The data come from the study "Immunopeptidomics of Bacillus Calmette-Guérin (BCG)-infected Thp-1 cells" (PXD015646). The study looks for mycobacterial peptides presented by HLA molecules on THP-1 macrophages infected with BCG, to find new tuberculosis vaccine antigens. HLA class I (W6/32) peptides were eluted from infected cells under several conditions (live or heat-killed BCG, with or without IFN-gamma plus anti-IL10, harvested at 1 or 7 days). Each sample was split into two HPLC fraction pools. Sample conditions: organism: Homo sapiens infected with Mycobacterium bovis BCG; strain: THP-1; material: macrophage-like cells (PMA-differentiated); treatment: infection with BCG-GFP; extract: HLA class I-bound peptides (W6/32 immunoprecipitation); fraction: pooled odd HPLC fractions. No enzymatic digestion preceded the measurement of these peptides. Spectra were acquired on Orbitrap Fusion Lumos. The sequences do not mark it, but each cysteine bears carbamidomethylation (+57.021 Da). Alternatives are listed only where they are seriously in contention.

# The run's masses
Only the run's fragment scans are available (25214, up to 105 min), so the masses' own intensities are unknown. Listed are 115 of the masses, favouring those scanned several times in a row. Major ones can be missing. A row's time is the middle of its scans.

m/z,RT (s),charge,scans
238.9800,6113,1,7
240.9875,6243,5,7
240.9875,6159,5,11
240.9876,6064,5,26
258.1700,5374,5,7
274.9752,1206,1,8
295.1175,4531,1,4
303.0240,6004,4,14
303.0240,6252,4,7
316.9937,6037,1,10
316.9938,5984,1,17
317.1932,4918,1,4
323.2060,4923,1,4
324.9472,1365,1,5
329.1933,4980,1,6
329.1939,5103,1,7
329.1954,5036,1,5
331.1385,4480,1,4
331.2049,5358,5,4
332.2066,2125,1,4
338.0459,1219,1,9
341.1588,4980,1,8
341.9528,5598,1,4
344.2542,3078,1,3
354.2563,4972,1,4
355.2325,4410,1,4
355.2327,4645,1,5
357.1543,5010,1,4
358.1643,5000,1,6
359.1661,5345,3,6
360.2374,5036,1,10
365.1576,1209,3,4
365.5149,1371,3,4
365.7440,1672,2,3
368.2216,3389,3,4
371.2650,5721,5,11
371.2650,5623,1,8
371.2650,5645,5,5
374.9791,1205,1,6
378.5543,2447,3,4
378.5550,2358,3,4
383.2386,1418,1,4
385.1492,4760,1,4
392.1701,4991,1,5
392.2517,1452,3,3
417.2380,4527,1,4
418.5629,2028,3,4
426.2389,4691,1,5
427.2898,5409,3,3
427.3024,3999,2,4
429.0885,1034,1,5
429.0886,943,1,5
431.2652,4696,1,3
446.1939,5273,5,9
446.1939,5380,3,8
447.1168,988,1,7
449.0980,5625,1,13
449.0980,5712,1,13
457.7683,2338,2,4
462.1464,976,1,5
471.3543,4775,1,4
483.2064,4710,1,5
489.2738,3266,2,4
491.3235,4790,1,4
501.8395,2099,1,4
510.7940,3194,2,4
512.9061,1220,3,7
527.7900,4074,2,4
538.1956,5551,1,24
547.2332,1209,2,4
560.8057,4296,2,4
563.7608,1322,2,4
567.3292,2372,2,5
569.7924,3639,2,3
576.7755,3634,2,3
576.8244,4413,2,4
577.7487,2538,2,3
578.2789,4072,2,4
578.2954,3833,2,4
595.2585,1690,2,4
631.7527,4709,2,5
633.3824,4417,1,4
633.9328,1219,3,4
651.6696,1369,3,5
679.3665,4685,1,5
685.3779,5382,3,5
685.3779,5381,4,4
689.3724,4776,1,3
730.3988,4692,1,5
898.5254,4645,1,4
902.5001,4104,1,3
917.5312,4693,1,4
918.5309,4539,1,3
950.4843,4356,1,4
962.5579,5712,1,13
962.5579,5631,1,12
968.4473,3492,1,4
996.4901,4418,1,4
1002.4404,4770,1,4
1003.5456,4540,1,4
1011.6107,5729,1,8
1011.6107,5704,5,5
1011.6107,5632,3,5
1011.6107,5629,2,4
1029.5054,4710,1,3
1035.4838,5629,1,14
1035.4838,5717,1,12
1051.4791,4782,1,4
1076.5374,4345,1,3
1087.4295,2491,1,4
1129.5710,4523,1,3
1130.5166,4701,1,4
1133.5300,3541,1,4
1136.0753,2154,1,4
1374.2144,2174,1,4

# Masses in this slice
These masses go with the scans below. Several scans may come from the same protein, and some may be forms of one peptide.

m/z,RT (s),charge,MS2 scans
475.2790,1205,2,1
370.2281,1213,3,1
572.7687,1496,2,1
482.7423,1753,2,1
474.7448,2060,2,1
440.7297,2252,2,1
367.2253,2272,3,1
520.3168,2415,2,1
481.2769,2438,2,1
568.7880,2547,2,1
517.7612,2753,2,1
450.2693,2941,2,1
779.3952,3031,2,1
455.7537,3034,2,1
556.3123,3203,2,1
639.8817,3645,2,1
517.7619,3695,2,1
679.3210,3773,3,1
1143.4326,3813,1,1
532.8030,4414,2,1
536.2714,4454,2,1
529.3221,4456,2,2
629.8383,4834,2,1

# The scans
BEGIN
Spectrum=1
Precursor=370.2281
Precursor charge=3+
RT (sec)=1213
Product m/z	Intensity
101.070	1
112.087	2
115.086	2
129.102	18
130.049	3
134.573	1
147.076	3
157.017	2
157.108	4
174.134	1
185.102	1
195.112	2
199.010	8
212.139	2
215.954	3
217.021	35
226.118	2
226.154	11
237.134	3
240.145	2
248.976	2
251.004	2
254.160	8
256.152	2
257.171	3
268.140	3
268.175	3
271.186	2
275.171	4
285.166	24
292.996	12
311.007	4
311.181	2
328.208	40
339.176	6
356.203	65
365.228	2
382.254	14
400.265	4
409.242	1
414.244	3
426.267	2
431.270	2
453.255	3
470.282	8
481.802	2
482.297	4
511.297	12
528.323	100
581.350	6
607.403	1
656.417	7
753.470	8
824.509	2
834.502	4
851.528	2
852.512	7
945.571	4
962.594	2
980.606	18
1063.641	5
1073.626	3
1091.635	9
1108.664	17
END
Best hit: RQAPKPRKQ (confidence 99%)
Fragment matches: y1 (147.08); y2 (275.17); y3 (431.27); y4 (528.32); y5 (656.42); y6 (753.47); y7 (824.51); b2 (285.17); b3 (356.20); b4 (453.26); b5 (581.35); b7 (834.50); b8 (962.59); b8++ (481.80); y1-NH3 (130.05); y3-NH3 (414.24); y4-NH3 (511.30); y4-NH3++ (256.15); b2-NH3 (268.14); b2-NH3++ (134.57); b3-NH3 (339.18); b7-NH3++ (409.24); b8-NH3 (945.57); a2 (257.17); a3 (328.21); prec (1108.66); int PK (226.15); int PR (254.16); int KPR (382.25); int PKPRK (607.40); imm. Q (101.07); imm. R-NH3 (112.09)

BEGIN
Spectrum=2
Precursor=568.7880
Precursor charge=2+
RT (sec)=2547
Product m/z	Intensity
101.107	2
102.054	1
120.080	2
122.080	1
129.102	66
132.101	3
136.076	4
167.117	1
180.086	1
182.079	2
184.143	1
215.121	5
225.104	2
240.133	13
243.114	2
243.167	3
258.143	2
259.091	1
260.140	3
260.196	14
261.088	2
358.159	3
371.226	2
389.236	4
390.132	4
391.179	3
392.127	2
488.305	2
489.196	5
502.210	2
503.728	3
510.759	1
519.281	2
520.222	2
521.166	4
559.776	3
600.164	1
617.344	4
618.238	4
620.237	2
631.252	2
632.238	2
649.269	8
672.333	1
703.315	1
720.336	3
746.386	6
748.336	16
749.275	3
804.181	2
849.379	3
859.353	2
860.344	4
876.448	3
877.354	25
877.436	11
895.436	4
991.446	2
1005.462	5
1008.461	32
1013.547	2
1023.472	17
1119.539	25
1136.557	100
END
Best hit: KMMEEVEKL (confidence 99%)
Fragment matches: y1 (132.10); y2 (260.20); y3 (389.24); y4 (488.31); y5 (617.34); y6 (746.39); y7 (877.44); y8 (1008.46); b2 (260.14); b3 (391.18); b4 (520.22); b5 (649.27); b6 (748.34); b8 (1005.46); y2-NH3 (243.17); y3-H2O (371.23); y8-NH3 (991.45); b2-NH3 (243.11); b4-H2O (502.21); b5-H2O (631.25); b5-NH3 (632.24); b7-H2O (859.35); b7-NH3 (860.34); a1 (101.11); a6 (720.34); prec-H2O++ (559.78); prec (1136.56); int EEV (358.16); int MEE (390.13); int MME (392.13); int MEEV (489.20); int MMEE (521.17); imm. E (102.05)

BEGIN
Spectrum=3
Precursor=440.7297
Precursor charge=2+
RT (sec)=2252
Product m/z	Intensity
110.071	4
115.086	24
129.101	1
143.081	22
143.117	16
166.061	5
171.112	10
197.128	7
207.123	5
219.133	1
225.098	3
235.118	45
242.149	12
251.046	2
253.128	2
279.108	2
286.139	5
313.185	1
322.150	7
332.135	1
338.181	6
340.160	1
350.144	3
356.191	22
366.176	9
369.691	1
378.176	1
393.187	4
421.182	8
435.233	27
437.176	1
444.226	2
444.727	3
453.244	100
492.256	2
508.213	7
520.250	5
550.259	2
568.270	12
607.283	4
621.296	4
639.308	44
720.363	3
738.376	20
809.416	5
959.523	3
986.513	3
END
Best hit: AAVADPHSL (confidence 99%)
Fragment matches: y2 (219.13); y3 (356.19); y4 (453.24); y5 (568.27); y6 (639.31); y7 (738.38); y7++ (369.69); y8 (809.42); b2 (143.08); b3 (242.15); b4 (313.19); y3-H2O (338.18); y4-H2O (435.23); y5-H2O (550.26); y6-H2O (621.30); y7-H2O (720.36); b8-H2O++ (366.18); a2 (115.09); int AV-CO (143.12); int AV (171.11); int PH-CO (207.12); int HS (225.10); int PH (235.12); int VAD (286.14); int PHS (322.15); int DPH (350.14); int ADPH (421.18); int DPHS (437.18); imm. H (110.07)

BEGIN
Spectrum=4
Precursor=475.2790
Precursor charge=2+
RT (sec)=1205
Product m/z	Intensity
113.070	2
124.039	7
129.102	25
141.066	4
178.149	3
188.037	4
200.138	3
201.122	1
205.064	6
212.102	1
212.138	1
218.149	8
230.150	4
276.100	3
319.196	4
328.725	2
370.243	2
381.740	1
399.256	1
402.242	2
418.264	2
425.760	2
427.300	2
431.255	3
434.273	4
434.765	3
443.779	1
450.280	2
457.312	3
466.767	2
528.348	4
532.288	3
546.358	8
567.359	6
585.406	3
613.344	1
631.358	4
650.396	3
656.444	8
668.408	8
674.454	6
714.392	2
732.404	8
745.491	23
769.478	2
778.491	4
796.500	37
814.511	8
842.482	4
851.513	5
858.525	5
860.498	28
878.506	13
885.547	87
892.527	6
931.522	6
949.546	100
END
Best hit: GM[Oxidation]AKKVTKA (confidence 99%)
Fragment matches: y2 (218.15); y3 (319.20); y4 (418.26); y5 (546.36); y6 (674.45); y7 (745.49); y8 (892.53); b2 (205.06); b3 (276.10); b5 (532.29); b6 (631.36); b7 (732.40); b8 (860.50); y2-H2O (200.14); y2-NH3 (201.12); y5-H2O (528.35); y6-H2O (656.44); y6-H2O++ (328.73); b2-CH4SO (141.07); b3-CH4SO (212.10); b6-CH4SO (567.36); b6-H2O (613.34); b7-CH4SO (668.41); b7-H2O (714.39); b8-CH4SO (796.50); b8-H2O (842.48); prec-NH3++ (466.77); prec (949.55); int AKKV (427.30); int KKVT (457.31)

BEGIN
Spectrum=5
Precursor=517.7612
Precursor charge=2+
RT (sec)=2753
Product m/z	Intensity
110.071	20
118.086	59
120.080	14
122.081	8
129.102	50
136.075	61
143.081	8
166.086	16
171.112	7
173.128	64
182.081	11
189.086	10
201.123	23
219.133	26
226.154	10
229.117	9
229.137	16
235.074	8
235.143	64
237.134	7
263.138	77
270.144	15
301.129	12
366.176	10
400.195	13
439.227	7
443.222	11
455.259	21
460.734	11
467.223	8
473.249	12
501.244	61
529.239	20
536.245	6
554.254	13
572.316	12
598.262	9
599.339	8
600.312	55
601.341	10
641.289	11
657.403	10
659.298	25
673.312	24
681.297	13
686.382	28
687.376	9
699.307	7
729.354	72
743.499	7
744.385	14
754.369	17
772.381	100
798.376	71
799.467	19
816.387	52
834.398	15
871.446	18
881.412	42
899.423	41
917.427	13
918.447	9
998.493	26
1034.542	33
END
Best hit: SLYHVESTV (confidence 99%)
Fragment matches: y1 (118.09); y2 (219.13); y7 (834.40); b2 (201.12); b4 (501.24); b5 (600.31); b6 (729.35); b7 (816.39); b8 (917.43); b7-H2O (798.38); b8-H2O (899.42); a2 (173.13); a4 (473.25); a5 (572.32); int ST (189.09); int VE (229.12); int HV (237.13); int YH (301.13); int HVE (366.18); int YHV (400.20); int YHVE (529.24); imm. H (110.07); imm. Y (136.08)

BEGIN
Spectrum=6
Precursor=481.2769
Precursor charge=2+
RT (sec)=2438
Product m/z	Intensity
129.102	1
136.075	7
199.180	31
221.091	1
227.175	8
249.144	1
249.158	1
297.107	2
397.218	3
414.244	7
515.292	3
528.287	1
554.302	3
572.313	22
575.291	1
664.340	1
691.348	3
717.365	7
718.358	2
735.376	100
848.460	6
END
Best hit: LIYGTPRAA (confidence 99%)
Fragment matches: y4 (414.24); y5 (515.29); y6 (572.31); y7 (735.38); y8 (848.46); b2 (227.18); y4-NH3 (397.22); y5-H2O++ (249.14); y6-H2O (554.30); y7-H2O (717.37); a2 (199.18); int YG (221.09); imm. Y (136.08)

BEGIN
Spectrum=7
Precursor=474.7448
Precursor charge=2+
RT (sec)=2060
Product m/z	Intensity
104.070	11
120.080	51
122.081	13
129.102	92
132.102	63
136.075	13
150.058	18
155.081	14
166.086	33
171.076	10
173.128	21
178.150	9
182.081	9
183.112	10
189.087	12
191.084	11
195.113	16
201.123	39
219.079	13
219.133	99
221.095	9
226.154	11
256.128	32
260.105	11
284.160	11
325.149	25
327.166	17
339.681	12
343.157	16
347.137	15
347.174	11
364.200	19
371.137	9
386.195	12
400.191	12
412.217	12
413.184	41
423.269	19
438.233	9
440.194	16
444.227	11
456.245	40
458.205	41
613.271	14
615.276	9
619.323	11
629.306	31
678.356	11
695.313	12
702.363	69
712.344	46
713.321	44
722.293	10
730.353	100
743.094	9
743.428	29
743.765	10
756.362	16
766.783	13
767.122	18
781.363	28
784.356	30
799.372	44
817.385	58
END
Best hit: KSMQPGTSL (confidence 95%)
Fragment matches: y1 (132.10); y2 (219.13); b3 (347.17); b6 (629.31); b7 (730.35); b8 (817.39); y2-H2O (201.12); y5-H2O (456.25); b4-NH3 (458.21); b7-H2O (712.34); b7-NH3 (713.32); b8-H2O (799.37); b8-H2O++ (400.19); int PGT (256.13); int PGTS (343.16); int SMQ (347.14)

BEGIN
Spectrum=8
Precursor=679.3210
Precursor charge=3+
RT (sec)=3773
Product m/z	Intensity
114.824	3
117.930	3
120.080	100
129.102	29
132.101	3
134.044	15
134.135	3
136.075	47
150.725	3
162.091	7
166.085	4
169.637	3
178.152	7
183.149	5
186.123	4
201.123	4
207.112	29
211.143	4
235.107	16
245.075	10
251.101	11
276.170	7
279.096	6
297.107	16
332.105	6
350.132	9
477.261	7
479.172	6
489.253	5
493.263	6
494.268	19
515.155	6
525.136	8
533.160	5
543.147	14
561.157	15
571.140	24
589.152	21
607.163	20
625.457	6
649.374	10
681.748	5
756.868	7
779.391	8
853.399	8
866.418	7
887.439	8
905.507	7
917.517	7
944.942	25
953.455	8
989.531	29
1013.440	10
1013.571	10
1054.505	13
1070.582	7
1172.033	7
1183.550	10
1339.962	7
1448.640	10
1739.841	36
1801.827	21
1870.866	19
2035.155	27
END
Best hit: FSDEFKVETSNKVLDYD (confidence 99%)
Fragment matches: y1 (134.04); y2 (297.11); y7 (866.42); y8 (953.46); y9 (1054.51); y10 (1183.55); y13++ (779.39); y15 (1801.83); y16++ (944.94); b2 (235.11); b3 (350.13); b4 (479.17); b7 (853.40); b15 (1739.84); y2-H2O (279.10); y16-H2O (1870.87); a2 (207.11); int DE (245.08); int FK (276.17); int SDE (332.11); imm. F (120.08); imm. Y (136.08)

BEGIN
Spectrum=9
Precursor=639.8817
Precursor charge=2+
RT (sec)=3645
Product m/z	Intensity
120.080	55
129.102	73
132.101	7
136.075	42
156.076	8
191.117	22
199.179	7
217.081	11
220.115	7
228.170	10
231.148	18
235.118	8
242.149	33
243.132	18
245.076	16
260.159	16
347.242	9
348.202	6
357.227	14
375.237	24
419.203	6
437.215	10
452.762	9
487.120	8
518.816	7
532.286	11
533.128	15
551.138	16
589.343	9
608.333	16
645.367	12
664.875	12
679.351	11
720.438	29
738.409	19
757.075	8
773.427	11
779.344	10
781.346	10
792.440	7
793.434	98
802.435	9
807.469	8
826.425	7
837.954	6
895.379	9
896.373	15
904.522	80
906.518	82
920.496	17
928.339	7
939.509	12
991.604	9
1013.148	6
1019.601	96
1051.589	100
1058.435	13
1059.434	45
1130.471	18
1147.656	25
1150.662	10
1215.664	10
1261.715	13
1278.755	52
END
Best hit: KVFPSPHILQI (confidence 99%)
Fragment matches: y1 (132.10); y2 (260.16); y6 (720.44); y7 (807.47); y8 (904.52); y8++ (452.76); y9 (1051.59); y10 (1150.66); b2 (228.17); b3 (375.24); b7 (793.43); b8 (906.52); b9 (1019.60); b10 (1147.66); y2-H2O (242.15); y2-NH3 (243.13); b3-H2O (357.23); a3 (347.24); a9 (991.60); prec (1278.76); int PH (235.12); int PHI (348.20); int PSPH (419.20); int PSPHI (532.29); int PHILQ (589.34); int PSPHIL (645.37); imm. F (120.08)

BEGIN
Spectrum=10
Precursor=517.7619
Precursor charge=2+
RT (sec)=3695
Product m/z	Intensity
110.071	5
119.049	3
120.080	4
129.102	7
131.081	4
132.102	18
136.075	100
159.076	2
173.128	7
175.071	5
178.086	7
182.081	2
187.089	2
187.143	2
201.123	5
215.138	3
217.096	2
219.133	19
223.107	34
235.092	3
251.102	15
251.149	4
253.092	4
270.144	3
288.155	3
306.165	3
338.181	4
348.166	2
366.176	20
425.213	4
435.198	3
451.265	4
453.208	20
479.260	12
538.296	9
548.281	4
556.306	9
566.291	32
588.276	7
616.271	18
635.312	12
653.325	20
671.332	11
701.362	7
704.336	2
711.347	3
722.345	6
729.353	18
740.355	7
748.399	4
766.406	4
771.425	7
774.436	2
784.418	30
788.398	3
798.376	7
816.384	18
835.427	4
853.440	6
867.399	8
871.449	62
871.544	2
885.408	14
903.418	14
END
Best hit: YSLDHISSL (confidence 99%)
Fragment matches: y1 (132.10); y2 (219.13); y3 (306.17); y5 (556.31); y6 (671.33); y7 (784.42); y8 (871.45); b2 (251.10); b5 (616.27); b6 (729.35); b7 (816.38); b8 (903.42); y2-H2O (201.12); y3-H2O (288.16); y5-H2O (538.30); y6-H2O (653.33); y7-H2O (766.41); y8-H2O (853.44); b6-H2O (711.35); b7-H2O (798.38); b8-H2O (885.41); a2 (223.11); a5 (588.28); a6 (701.36); int SS (175.07); int HI (251.15); int DH (253.09); int HIS (338.18); int LDH (366.18); int HISS (425.21); int SLDH (453.21); int LDHI (479.26); imm. H (110.07); imm. Y (136.08)

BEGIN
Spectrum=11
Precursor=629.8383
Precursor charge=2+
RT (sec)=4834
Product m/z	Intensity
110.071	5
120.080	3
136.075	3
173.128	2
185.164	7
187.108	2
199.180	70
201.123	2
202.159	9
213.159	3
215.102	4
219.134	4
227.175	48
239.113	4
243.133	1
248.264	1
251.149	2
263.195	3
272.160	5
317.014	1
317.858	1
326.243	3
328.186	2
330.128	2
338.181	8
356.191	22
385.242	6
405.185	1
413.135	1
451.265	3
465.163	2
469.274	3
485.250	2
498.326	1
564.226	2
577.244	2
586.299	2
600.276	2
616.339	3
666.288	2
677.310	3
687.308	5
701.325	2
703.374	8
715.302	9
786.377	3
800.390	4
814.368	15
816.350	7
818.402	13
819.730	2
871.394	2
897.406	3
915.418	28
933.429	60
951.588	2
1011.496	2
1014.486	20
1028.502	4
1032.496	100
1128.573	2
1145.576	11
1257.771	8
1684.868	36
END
Best hit: LLVDDSFLHTV (confidence 99%)
Fragment matches: y2 (219.13); y3 (356.19); y4 (469.27); y5 (616.34); y6 (703.37); y7 (818.40); y8 (933.43); y9 (1032.50); y10 (1145.58); b2 (227.18); b3 (326.24); y2-H2O (201.12); y3-H2O (338.18); y4-H2O (451.27); y7-H2O (800.39); y8-H2O (915.42); y9-H2O (1014.49); a2 (199.18); int LV-CO (185.16); int VD-CO (187.11); int LV (213.16); int VD (215.10); int HT (239.11); int LH (251.15); int LVD (328.19); int VDD (330.13); int DDSF (465.16); int SFLH (485.25); imm. H (110.07); imm. F (120.08)

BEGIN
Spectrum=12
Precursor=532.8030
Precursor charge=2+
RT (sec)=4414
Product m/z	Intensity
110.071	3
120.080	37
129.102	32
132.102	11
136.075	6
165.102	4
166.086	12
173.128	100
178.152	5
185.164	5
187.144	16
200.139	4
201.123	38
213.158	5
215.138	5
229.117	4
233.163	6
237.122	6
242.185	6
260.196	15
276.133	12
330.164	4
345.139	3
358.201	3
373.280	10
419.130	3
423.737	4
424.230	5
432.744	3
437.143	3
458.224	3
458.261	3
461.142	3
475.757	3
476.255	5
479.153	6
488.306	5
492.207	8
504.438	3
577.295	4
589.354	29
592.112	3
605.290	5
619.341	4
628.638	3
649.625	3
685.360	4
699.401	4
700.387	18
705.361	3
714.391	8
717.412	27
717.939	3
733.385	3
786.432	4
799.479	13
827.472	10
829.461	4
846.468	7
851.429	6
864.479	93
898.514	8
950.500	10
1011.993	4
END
Best hit: SLFQTDLKL (confidence 99%)
Fragment matches: y1 (132.10); y2 (260.20); y3 (373.28); y4 (488.31); y5 (589.35); y6 (717.41); y7 (864.48); y7++ (432.74); b2 (201.12); b5 (577.30); y2-H2O (242.19); y6-H2O (699.40); y6-NH3 (700.39); y7-H2O (846.47); y7-H2O++ (423.74); y7-NH3++ (424.23); a2 (173.13); int DL (229.12); int FQ (276.13); int TDL (330.16); int QTD (345.14); int QTDL (458.22); int TDLK (458.26); int FQTD (492.21); imm. F (120.08)

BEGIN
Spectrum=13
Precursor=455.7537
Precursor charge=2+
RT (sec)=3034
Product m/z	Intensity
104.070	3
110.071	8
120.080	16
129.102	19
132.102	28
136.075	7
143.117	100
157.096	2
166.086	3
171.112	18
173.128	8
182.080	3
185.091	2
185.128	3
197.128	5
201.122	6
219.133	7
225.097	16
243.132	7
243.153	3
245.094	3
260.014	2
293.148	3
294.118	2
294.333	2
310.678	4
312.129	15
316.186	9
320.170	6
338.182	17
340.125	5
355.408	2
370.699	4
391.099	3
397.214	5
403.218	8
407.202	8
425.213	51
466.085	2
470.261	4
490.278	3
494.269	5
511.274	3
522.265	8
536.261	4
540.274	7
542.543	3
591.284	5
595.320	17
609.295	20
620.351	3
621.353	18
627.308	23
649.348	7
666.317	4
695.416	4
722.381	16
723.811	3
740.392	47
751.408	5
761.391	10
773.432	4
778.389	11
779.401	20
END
Best hit: GILSHSPSL (confidence 99%)
Fragment matches: y1 (132.10); y2 (219.13); y3 (316.19); y4 (403.22); y5 (540.27); y6 (627.31); y7 (740.39); y7++ (370.70); b2 (171.11); b6 (595.32); b8 (779.40); y2-H2O (201.12); y5-H2O (522.27); y6-H2O (609.30); y7-H2O (722.38); b5-H2O (490.28); b8-H2O (761.39); a2 (143.12); a8 (751.41); int SP-CO (157.10); int SP (185.09); int SH (225.10); int SHS-H2O (294.12); int SHS (312.13); int LSH-H2O (320.17); int LSH (338.18); int LSHS (425.21); imm. H (110.07)

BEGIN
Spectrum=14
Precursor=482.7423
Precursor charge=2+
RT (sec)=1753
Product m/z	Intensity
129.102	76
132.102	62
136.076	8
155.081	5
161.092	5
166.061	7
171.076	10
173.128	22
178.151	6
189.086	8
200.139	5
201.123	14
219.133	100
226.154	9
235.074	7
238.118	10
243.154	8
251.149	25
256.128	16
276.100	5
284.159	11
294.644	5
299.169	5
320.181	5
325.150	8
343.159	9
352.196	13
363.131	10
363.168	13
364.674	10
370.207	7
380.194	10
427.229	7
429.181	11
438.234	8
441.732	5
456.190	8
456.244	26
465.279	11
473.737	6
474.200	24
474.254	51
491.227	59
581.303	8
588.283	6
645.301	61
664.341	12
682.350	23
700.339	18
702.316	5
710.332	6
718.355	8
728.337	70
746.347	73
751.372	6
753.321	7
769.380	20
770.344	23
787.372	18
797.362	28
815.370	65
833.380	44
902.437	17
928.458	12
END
Relative to scan 7, the neutral mass is about 16.00 Da heavier. Recurring here: that scan's y1 and y2. Moved by the same mass: scan 7's b3 to 363.17, b6 to 645.30, b7 to 746.35, b8 to 833.38.
Best hit: KSM[Oxidation]QPGTSL (confidence 99%)
Fragment matches: y1 (132.10); y2 (219.13); y3 (320.18); y5 (474.25); b3 (363.17); b4 (491.23); b5 (588.28); b5++ (294.64); b6 (645.30); b7 (746.35); b8 (833.38); y2-H2O (201.12); y5-H2O (456.24); b3-CH4SO (299.17); b4-CH4SO (427.23); b4-NH3 (474.20); b6-CH4SO (581.30); b7-CH4SO (682.35); b7-H2O (728.34); b7-H2O++ (364.67); b8-CH4SO (769.38); b8-H2O (815.37); a7 (718.36); prec-H2O++ (473.74); int PG (155.08); int TS-CO (161.09); int TS-H2O (171.08); int TS (189.09); int SM[Oxidation] (235.07); int PGT-H2O (238.12); int PGT (256.13); int M[Oxidation]Q (276.10); int PGTS (343.16); int SM[Oxidation]Q (363.13)

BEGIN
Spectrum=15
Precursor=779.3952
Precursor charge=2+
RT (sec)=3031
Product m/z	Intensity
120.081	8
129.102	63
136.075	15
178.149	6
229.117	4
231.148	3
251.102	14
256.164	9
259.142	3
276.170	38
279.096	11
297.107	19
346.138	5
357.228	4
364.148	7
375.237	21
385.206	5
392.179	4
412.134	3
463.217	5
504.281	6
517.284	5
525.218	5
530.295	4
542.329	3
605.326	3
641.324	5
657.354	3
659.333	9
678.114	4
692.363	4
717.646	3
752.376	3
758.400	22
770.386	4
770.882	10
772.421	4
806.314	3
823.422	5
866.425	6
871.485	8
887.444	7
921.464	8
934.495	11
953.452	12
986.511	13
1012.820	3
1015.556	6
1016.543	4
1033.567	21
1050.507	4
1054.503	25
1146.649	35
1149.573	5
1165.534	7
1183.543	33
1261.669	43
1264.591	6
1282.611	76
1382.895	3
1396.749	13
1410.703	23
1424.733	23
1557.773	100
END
Against scan 8, this peptide measures about 478.17 Da lighter. Recurring here: scan 8's y2, y7, y8, y9 and y10. Shifted by that mass: scan 8's b7 to 375.24 (b3 here), b15 to 1261.67 (b11 here).
Best hit: FKVETSNKVLDYD (confidence 99%)
Fragment matches: y2 (297.11); y3 (412.13); y4 (525.22); y6 (752.38); y7 (866.43); y8 (953.45); y9 (1054.50); y10 (1183.54); y11 (1282.61); y12 (1410.70); b2 (276.17); b3 (375.24); b4 (504.28); b5 (605.33); b6 (692.36); b8 (934.50); b9 (1033.57); b9++ (517.28); b10 (1146.65); b11 (1261.67); b12 (1424.73); y2-H2O (279.10); y10-H2O (1165.53); y11-H2O (1264.59); b2-NH3 (259.14); b3-H2O (357.23); b9-H2O (1015.56); b9-NH3 (1016.54); a12 (1396.75); prec-H2O++ (770.39); prec-NH3++ (770.88); prec (1557.77); int VE (229.12); int LDY (392.18); imm. F (120.08); imm. Y (136.08)

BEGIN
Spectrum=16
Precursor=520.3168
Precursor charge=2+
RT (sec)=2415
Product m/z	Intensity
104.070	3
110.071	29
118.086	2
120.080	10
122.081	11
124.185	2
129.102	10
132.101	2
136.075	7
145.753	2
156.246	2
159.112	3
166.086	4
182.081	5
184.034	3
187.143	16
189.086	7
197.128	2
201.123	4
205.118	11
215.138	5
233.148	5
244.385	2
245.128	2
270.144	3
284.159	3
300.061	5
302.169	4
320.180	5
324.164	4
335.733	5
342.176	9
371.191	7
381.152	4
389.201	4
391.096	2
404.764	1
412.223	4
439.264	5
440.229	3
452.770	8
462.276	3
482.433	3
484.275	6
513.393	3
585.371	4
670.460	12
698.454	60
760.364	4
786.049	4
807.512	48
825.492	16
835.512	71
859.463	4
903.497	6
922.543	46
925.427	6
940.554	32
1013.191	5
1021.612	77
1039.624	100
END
Best hit: TLLRTIHSV (confidence 99%)
Fragment matches: y1 (118.09); y2 (205.12); y3 (342.18); y7 (825.49); b2 (215.14); b5 (585.37); b6 (698.45); b7 (835.51); b8 (922.54); y3-H2O (324.16); b2-H2O (197.13); b8-H2O++ (452.77); a2 (187.14); a6 (670.46); a7 (807.51); prec (1039.62); imm. H (110.07)

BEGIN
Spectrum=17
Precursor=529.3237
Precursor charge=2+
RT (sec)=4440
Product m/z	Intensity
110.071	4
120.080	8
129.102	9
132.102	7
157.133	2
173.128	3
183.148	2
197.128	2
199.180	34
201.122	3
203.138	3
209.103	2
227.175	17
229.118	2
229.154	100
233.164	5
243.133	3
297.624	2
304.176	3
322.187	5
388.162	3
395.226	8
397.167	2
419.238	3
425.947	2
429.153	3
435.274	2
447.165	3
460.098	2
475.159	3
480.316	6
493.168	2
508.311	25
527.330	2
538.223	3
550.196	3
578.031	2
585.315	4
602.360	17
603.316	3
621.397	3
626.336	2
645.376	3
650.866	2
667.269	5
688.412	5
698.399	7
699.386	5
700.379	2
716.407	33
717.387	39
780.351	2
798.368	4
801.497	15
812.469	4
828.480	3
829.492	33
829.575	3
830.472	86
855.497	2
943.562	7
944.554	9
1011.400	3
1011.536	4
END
Best hit: HALPPSLIPL (confidence 99%)
Fragment matches: y1 (132.10); y2 (229.15); b2 (209.10); b3 (322.19); b4 (419.24); b7 (716.41); b8 (829.49); y6-H2O (621.40); b3-H2O (304.18); b6-H2O (585.32); b7-H2O (698.40); a7 (688.41); a8 (801.50); int LPPS (395.23); int PPSLI (508.31); imm. H (110.07)

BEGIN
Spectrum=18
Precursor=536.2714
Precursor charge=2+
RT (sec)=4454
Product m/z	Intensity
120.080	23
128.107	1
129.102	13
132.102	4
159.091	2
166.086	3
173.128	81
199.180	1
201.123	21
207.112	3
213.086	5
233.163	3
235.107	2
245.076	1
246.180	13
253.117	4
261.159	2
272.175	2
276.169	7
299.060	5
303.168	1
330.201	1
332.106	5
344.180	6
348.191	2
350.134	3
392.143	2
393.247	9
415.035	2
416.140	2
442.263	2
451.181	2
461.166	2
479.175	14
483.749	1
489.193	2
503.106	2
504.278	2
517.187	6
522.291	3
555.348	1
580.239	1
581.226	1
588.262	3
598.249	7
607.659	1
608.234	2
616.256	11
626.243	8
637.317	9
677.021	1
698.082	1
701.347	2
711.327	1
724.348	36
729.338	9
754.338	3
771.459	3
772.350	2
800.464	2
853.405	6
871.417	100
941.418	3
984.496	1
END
Best hit: SLFSDEFKV (confidence 99%)
Fragment matches: y2 (246.18); y3 (393.25); y4 (522.29); y5 (637.32); y6 (724.35); y7 (871.42); y8 (984.50); b2 (201.12); b3 (348.19); y4-H2O (504.28); y7-H2O (853.41); y8-H2O++ (483.75); a2 (173.13); int FS-CO (207.11); int LF-CO (233.16); int FS (235.11); int DE (245.08); int LF (261.16); int FK (276.17); int SDE (332.11); int FSD (350.13); int DEF (392.14); int FSDE (479.18); imm. F (120.08)

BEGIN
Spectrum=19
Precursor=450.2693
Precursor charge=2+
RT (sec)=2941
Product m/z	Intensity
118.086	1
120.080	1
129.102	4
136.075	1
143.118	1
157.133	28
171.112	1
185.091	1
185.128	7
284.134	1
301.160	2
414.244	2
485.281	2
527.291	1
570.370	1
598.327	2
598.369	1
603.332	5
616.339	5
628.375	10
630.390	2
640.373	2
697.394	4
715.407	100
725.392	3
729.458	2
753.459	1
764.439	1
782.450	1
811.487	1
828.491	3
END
Best hit: ALSGRLPSV (confidence 99%)
Fragment matches: y1 (118.09); y6 (628.38); y7 (715.41); y8 (828.49); b2 (185.13); b5 (485.28); b6 (598.37); b8 (782.45); y7-H2O (697.39); b8-H2O (764.44); a2 (157.13); a6 (570.37); int PS (185.09); int SGR (301.16); int LSGR (414.24)

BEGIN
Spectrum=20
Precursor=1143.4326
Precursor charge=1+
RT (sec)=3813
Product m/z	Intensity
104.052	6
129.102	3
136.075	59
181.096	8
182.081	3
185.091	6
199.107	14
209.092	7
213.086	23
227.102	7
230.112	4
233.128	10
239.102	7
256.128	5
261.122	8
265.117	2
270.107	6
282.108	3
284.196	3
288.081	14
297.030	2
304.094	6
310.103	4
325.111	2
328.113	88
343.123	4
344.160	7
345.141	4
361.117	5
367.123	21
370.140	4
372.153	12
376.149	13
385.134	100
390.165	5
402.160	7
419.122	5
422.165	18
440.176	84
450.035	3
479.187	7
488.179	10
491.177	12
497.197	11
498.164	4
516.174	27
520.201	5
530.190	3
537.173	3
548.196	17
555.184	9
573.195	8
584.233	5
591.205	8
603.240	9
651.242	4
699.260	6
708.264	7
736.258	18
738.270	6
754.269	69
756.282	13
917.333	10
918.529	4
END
Best hit: EPYPDDGMGY (confidence 99%)
Fragment matches: y1 (182.08); y2 (239.10); y3 (370.14); y7 (754.27); y8 (917.33); b2 (227.10); b3 (390.17); y7-H2O (736.26); b5-H2O (584.23); b6-H2O (699.26); b7-H2O (756.28); a2 (199.11); int DDG (288.08); int DGM (304.09); int PDD (328.11); int DGMG (361.12); int YPD (376.15); int PDDG (385.13); int DDGM (419.12); int YPDD (491.18); int PDDGM (516.17); int PDDGMG (573.20); imm. M (104.05); imm. Y (136.08)

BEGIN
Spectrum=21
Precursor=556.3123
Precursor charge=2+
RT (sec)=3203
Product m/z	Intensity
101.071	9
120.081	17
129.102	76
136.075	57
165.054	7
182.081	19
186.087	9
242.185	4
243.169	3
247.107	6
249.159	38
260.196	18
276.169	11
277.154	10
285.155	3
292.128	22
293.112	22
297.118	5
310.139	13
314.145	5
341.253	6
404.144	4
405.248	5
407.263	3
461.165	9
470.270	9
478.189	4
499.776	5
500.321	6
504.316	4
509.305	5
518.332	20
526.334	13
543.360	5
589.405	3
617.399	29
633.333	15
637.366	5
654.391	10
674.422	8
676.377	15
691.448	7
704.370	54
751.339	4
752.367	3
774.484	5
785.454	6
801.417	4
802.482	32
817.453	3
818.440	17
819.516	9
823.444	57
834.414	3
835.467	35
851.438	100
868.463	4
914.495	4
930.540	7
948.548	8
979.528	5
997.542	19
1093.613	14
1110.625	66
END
Best hit: YLKLVGQQY (confidence 99%)
Fragment matches: y1 (182.08); y2 (310.14); y7 (835.47); y8 (948.55); b2 (277.15); b3 (405.25); b4 (518.33); b5 (617.40); b6 (674.42); b7 (802.48); b8 (930.54); y2-H2O (292.13); y2-NH3 (293.11); y4-NH3 (478.19); y7-NH3 (818.44); b4-H2O (500.32); b7-NH3 (785.45); a2 (249.16); a5 (589.41); a7 (774.48); int VGQ (285.16); int GQQ (314.15); int KLV (341.25); imm. Q (101.07); imm. Y (136.08)

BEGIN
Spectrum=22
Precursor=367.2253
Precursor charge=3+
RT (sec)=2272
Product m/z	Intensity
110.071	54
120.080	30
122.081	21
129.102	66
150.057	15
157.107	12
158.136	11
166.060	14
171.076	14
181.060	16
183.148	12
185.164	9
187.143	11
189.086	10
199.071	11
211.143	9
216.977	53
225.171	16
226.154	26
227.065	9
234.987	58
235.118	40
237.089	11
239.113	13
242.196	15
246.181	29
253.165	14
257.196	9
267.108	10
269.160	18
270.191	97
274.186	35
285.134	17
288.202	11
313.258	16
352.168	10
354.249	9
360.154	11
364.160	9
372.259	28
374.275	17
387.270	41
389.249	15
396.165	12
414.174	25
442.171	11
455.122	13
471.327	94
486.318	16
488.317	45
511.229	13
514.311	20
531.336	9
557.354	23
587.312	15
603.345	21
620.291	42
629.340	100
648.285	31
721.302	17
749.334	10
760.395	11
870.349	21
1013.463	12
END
Best hit: RLPFDPKKV (confidence 99%)
Fragment matches: y2 (246.18); y3 (374.28); y4 (471.33); b2 (270.19); b4 (514.31); b5 (629.34); b2-NH3 (253.17); a2 (242.20); a4 (486.32); int PKK (354.25); int PFD (360.15); imm. F (120.08)

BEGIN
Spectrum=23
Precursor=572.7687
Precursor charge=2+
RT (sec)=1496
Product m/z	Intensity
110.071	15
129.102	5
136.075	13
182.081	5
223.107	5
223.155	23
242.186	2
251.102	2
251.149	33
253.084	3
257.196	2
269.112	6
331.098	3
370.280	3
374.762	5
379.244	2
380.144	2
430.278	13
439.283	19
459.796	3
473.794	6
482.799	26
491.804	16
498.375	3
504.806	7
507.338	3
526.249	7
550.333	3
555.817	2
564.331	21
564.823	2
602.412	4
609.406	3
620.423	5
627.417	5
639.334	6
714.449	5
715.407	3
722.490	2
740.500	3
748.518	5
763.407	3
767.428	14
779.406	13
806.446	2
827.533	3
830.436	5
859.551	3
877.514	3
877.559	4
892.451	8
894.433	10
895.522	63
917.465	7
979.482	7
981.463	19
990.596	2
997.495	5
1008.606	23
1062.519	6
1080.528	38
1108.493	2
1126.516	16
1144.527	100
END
Best hit: YSDLRKESM[Oxidation] (confidence 90%)
Fragment matches: y2 (253.08); y6 (779.41); y7 (894.43); y8 (981.46); b2 (251.10); b6 (763.41); b7 (892.45); b8 (979.48); y6-CH4SO (715.41); y7-CH4SO (830.44); y8-CH4SO (917.47); a2 (223.11); prec (1144.53); imm. Y (136.08)
Probable second peptide in the scan: HLKKLKESY (2+, m/z 573.34): y1 (182.08); b2 (251.15); y2 (269.11); b3 (379.24); b4 (507.34); y4 (526.25); b5 (620.42); y5 (639.33); b6 (748.52); y6 (767.43); b7 (877.56); y7 (895.52); y8 (1008.61)

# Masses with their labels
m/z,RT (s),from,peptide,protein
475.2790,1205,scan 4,GM[Oxidation]AKKVTKA,H1-10
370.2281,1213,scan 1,RQAPKPRKQ,"DCD, a contaminant"
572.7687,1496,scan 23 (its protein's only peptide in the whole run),YSDLRKESM[Oxidation],MCM2 (rests on one peptide)
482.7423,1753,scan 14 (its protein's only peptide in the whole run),KSM[Oxidation]QPGTSL,TRMT10C (rests on one peptide)
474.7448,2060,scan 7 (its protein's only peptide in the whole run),KSMQPGTSL,TRMT10C (rests on one peptide)
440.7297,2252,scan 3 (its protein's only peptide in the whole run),AAVADPHSL,SLC27A1 (rests on one peptide)
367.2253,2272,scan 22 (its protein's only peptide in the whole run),RLPFDPKKV,RNF166 (rests on one peptide)
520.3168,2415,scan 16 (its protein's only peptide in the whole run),TLLRTIHSV,GALNT4 (rests on one peptide)
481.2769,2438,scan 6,LIYGTPRAA,PRKAR1A (or a close relative)
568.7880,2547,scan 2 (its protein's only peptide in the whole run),KMMEEVEKL,DNAJC2 (rests on one peptide)
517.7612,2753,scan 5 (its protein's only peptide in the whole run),SLYHVESTV,MIOS (rests on one peptide)
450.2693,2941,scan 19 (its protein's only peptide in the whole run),ALSGRLPSV,AGO2 (rests on one peptide)
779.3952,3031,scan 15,FKVETSNKVLDYD,ADAM10
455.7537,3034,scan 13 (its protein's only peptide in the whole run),GILSHSPSL,NUDT12 (rests on one peptide)
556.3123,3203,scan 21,YLKLVGQQY,RASAL2
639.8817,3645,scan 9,KVFPSPHILQI,ZBTB18
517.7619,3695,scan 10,YSLDHISSL,NUP160
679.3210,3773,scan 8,FSDEFKVETSNKVLDYD,ADAM10
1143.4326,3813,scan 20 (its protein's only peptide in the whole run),EPYPDDGMGY,NDUFB8 (rests on one peptide)
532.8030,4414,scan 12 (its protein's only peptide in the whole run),SLFQTDLKL,KIDINS220 (rests on one peptide)
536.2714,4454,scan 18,SLFSDEFKV,ADAM10
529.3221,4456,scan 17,HALPPSLIPL,RNF213
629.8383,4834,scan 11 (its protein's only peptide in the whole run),LLVDDSFLHTV,ASPHD1 (rests on one peptide)

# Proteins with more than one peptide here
- Scans 8, 15 and 18: 3 peptides of Disintegrin and metalloproteinase domain-containing protein 10 (ADAM10, O14672, Homo sapiens). These scans cover residues 80-98 of its 748 residues.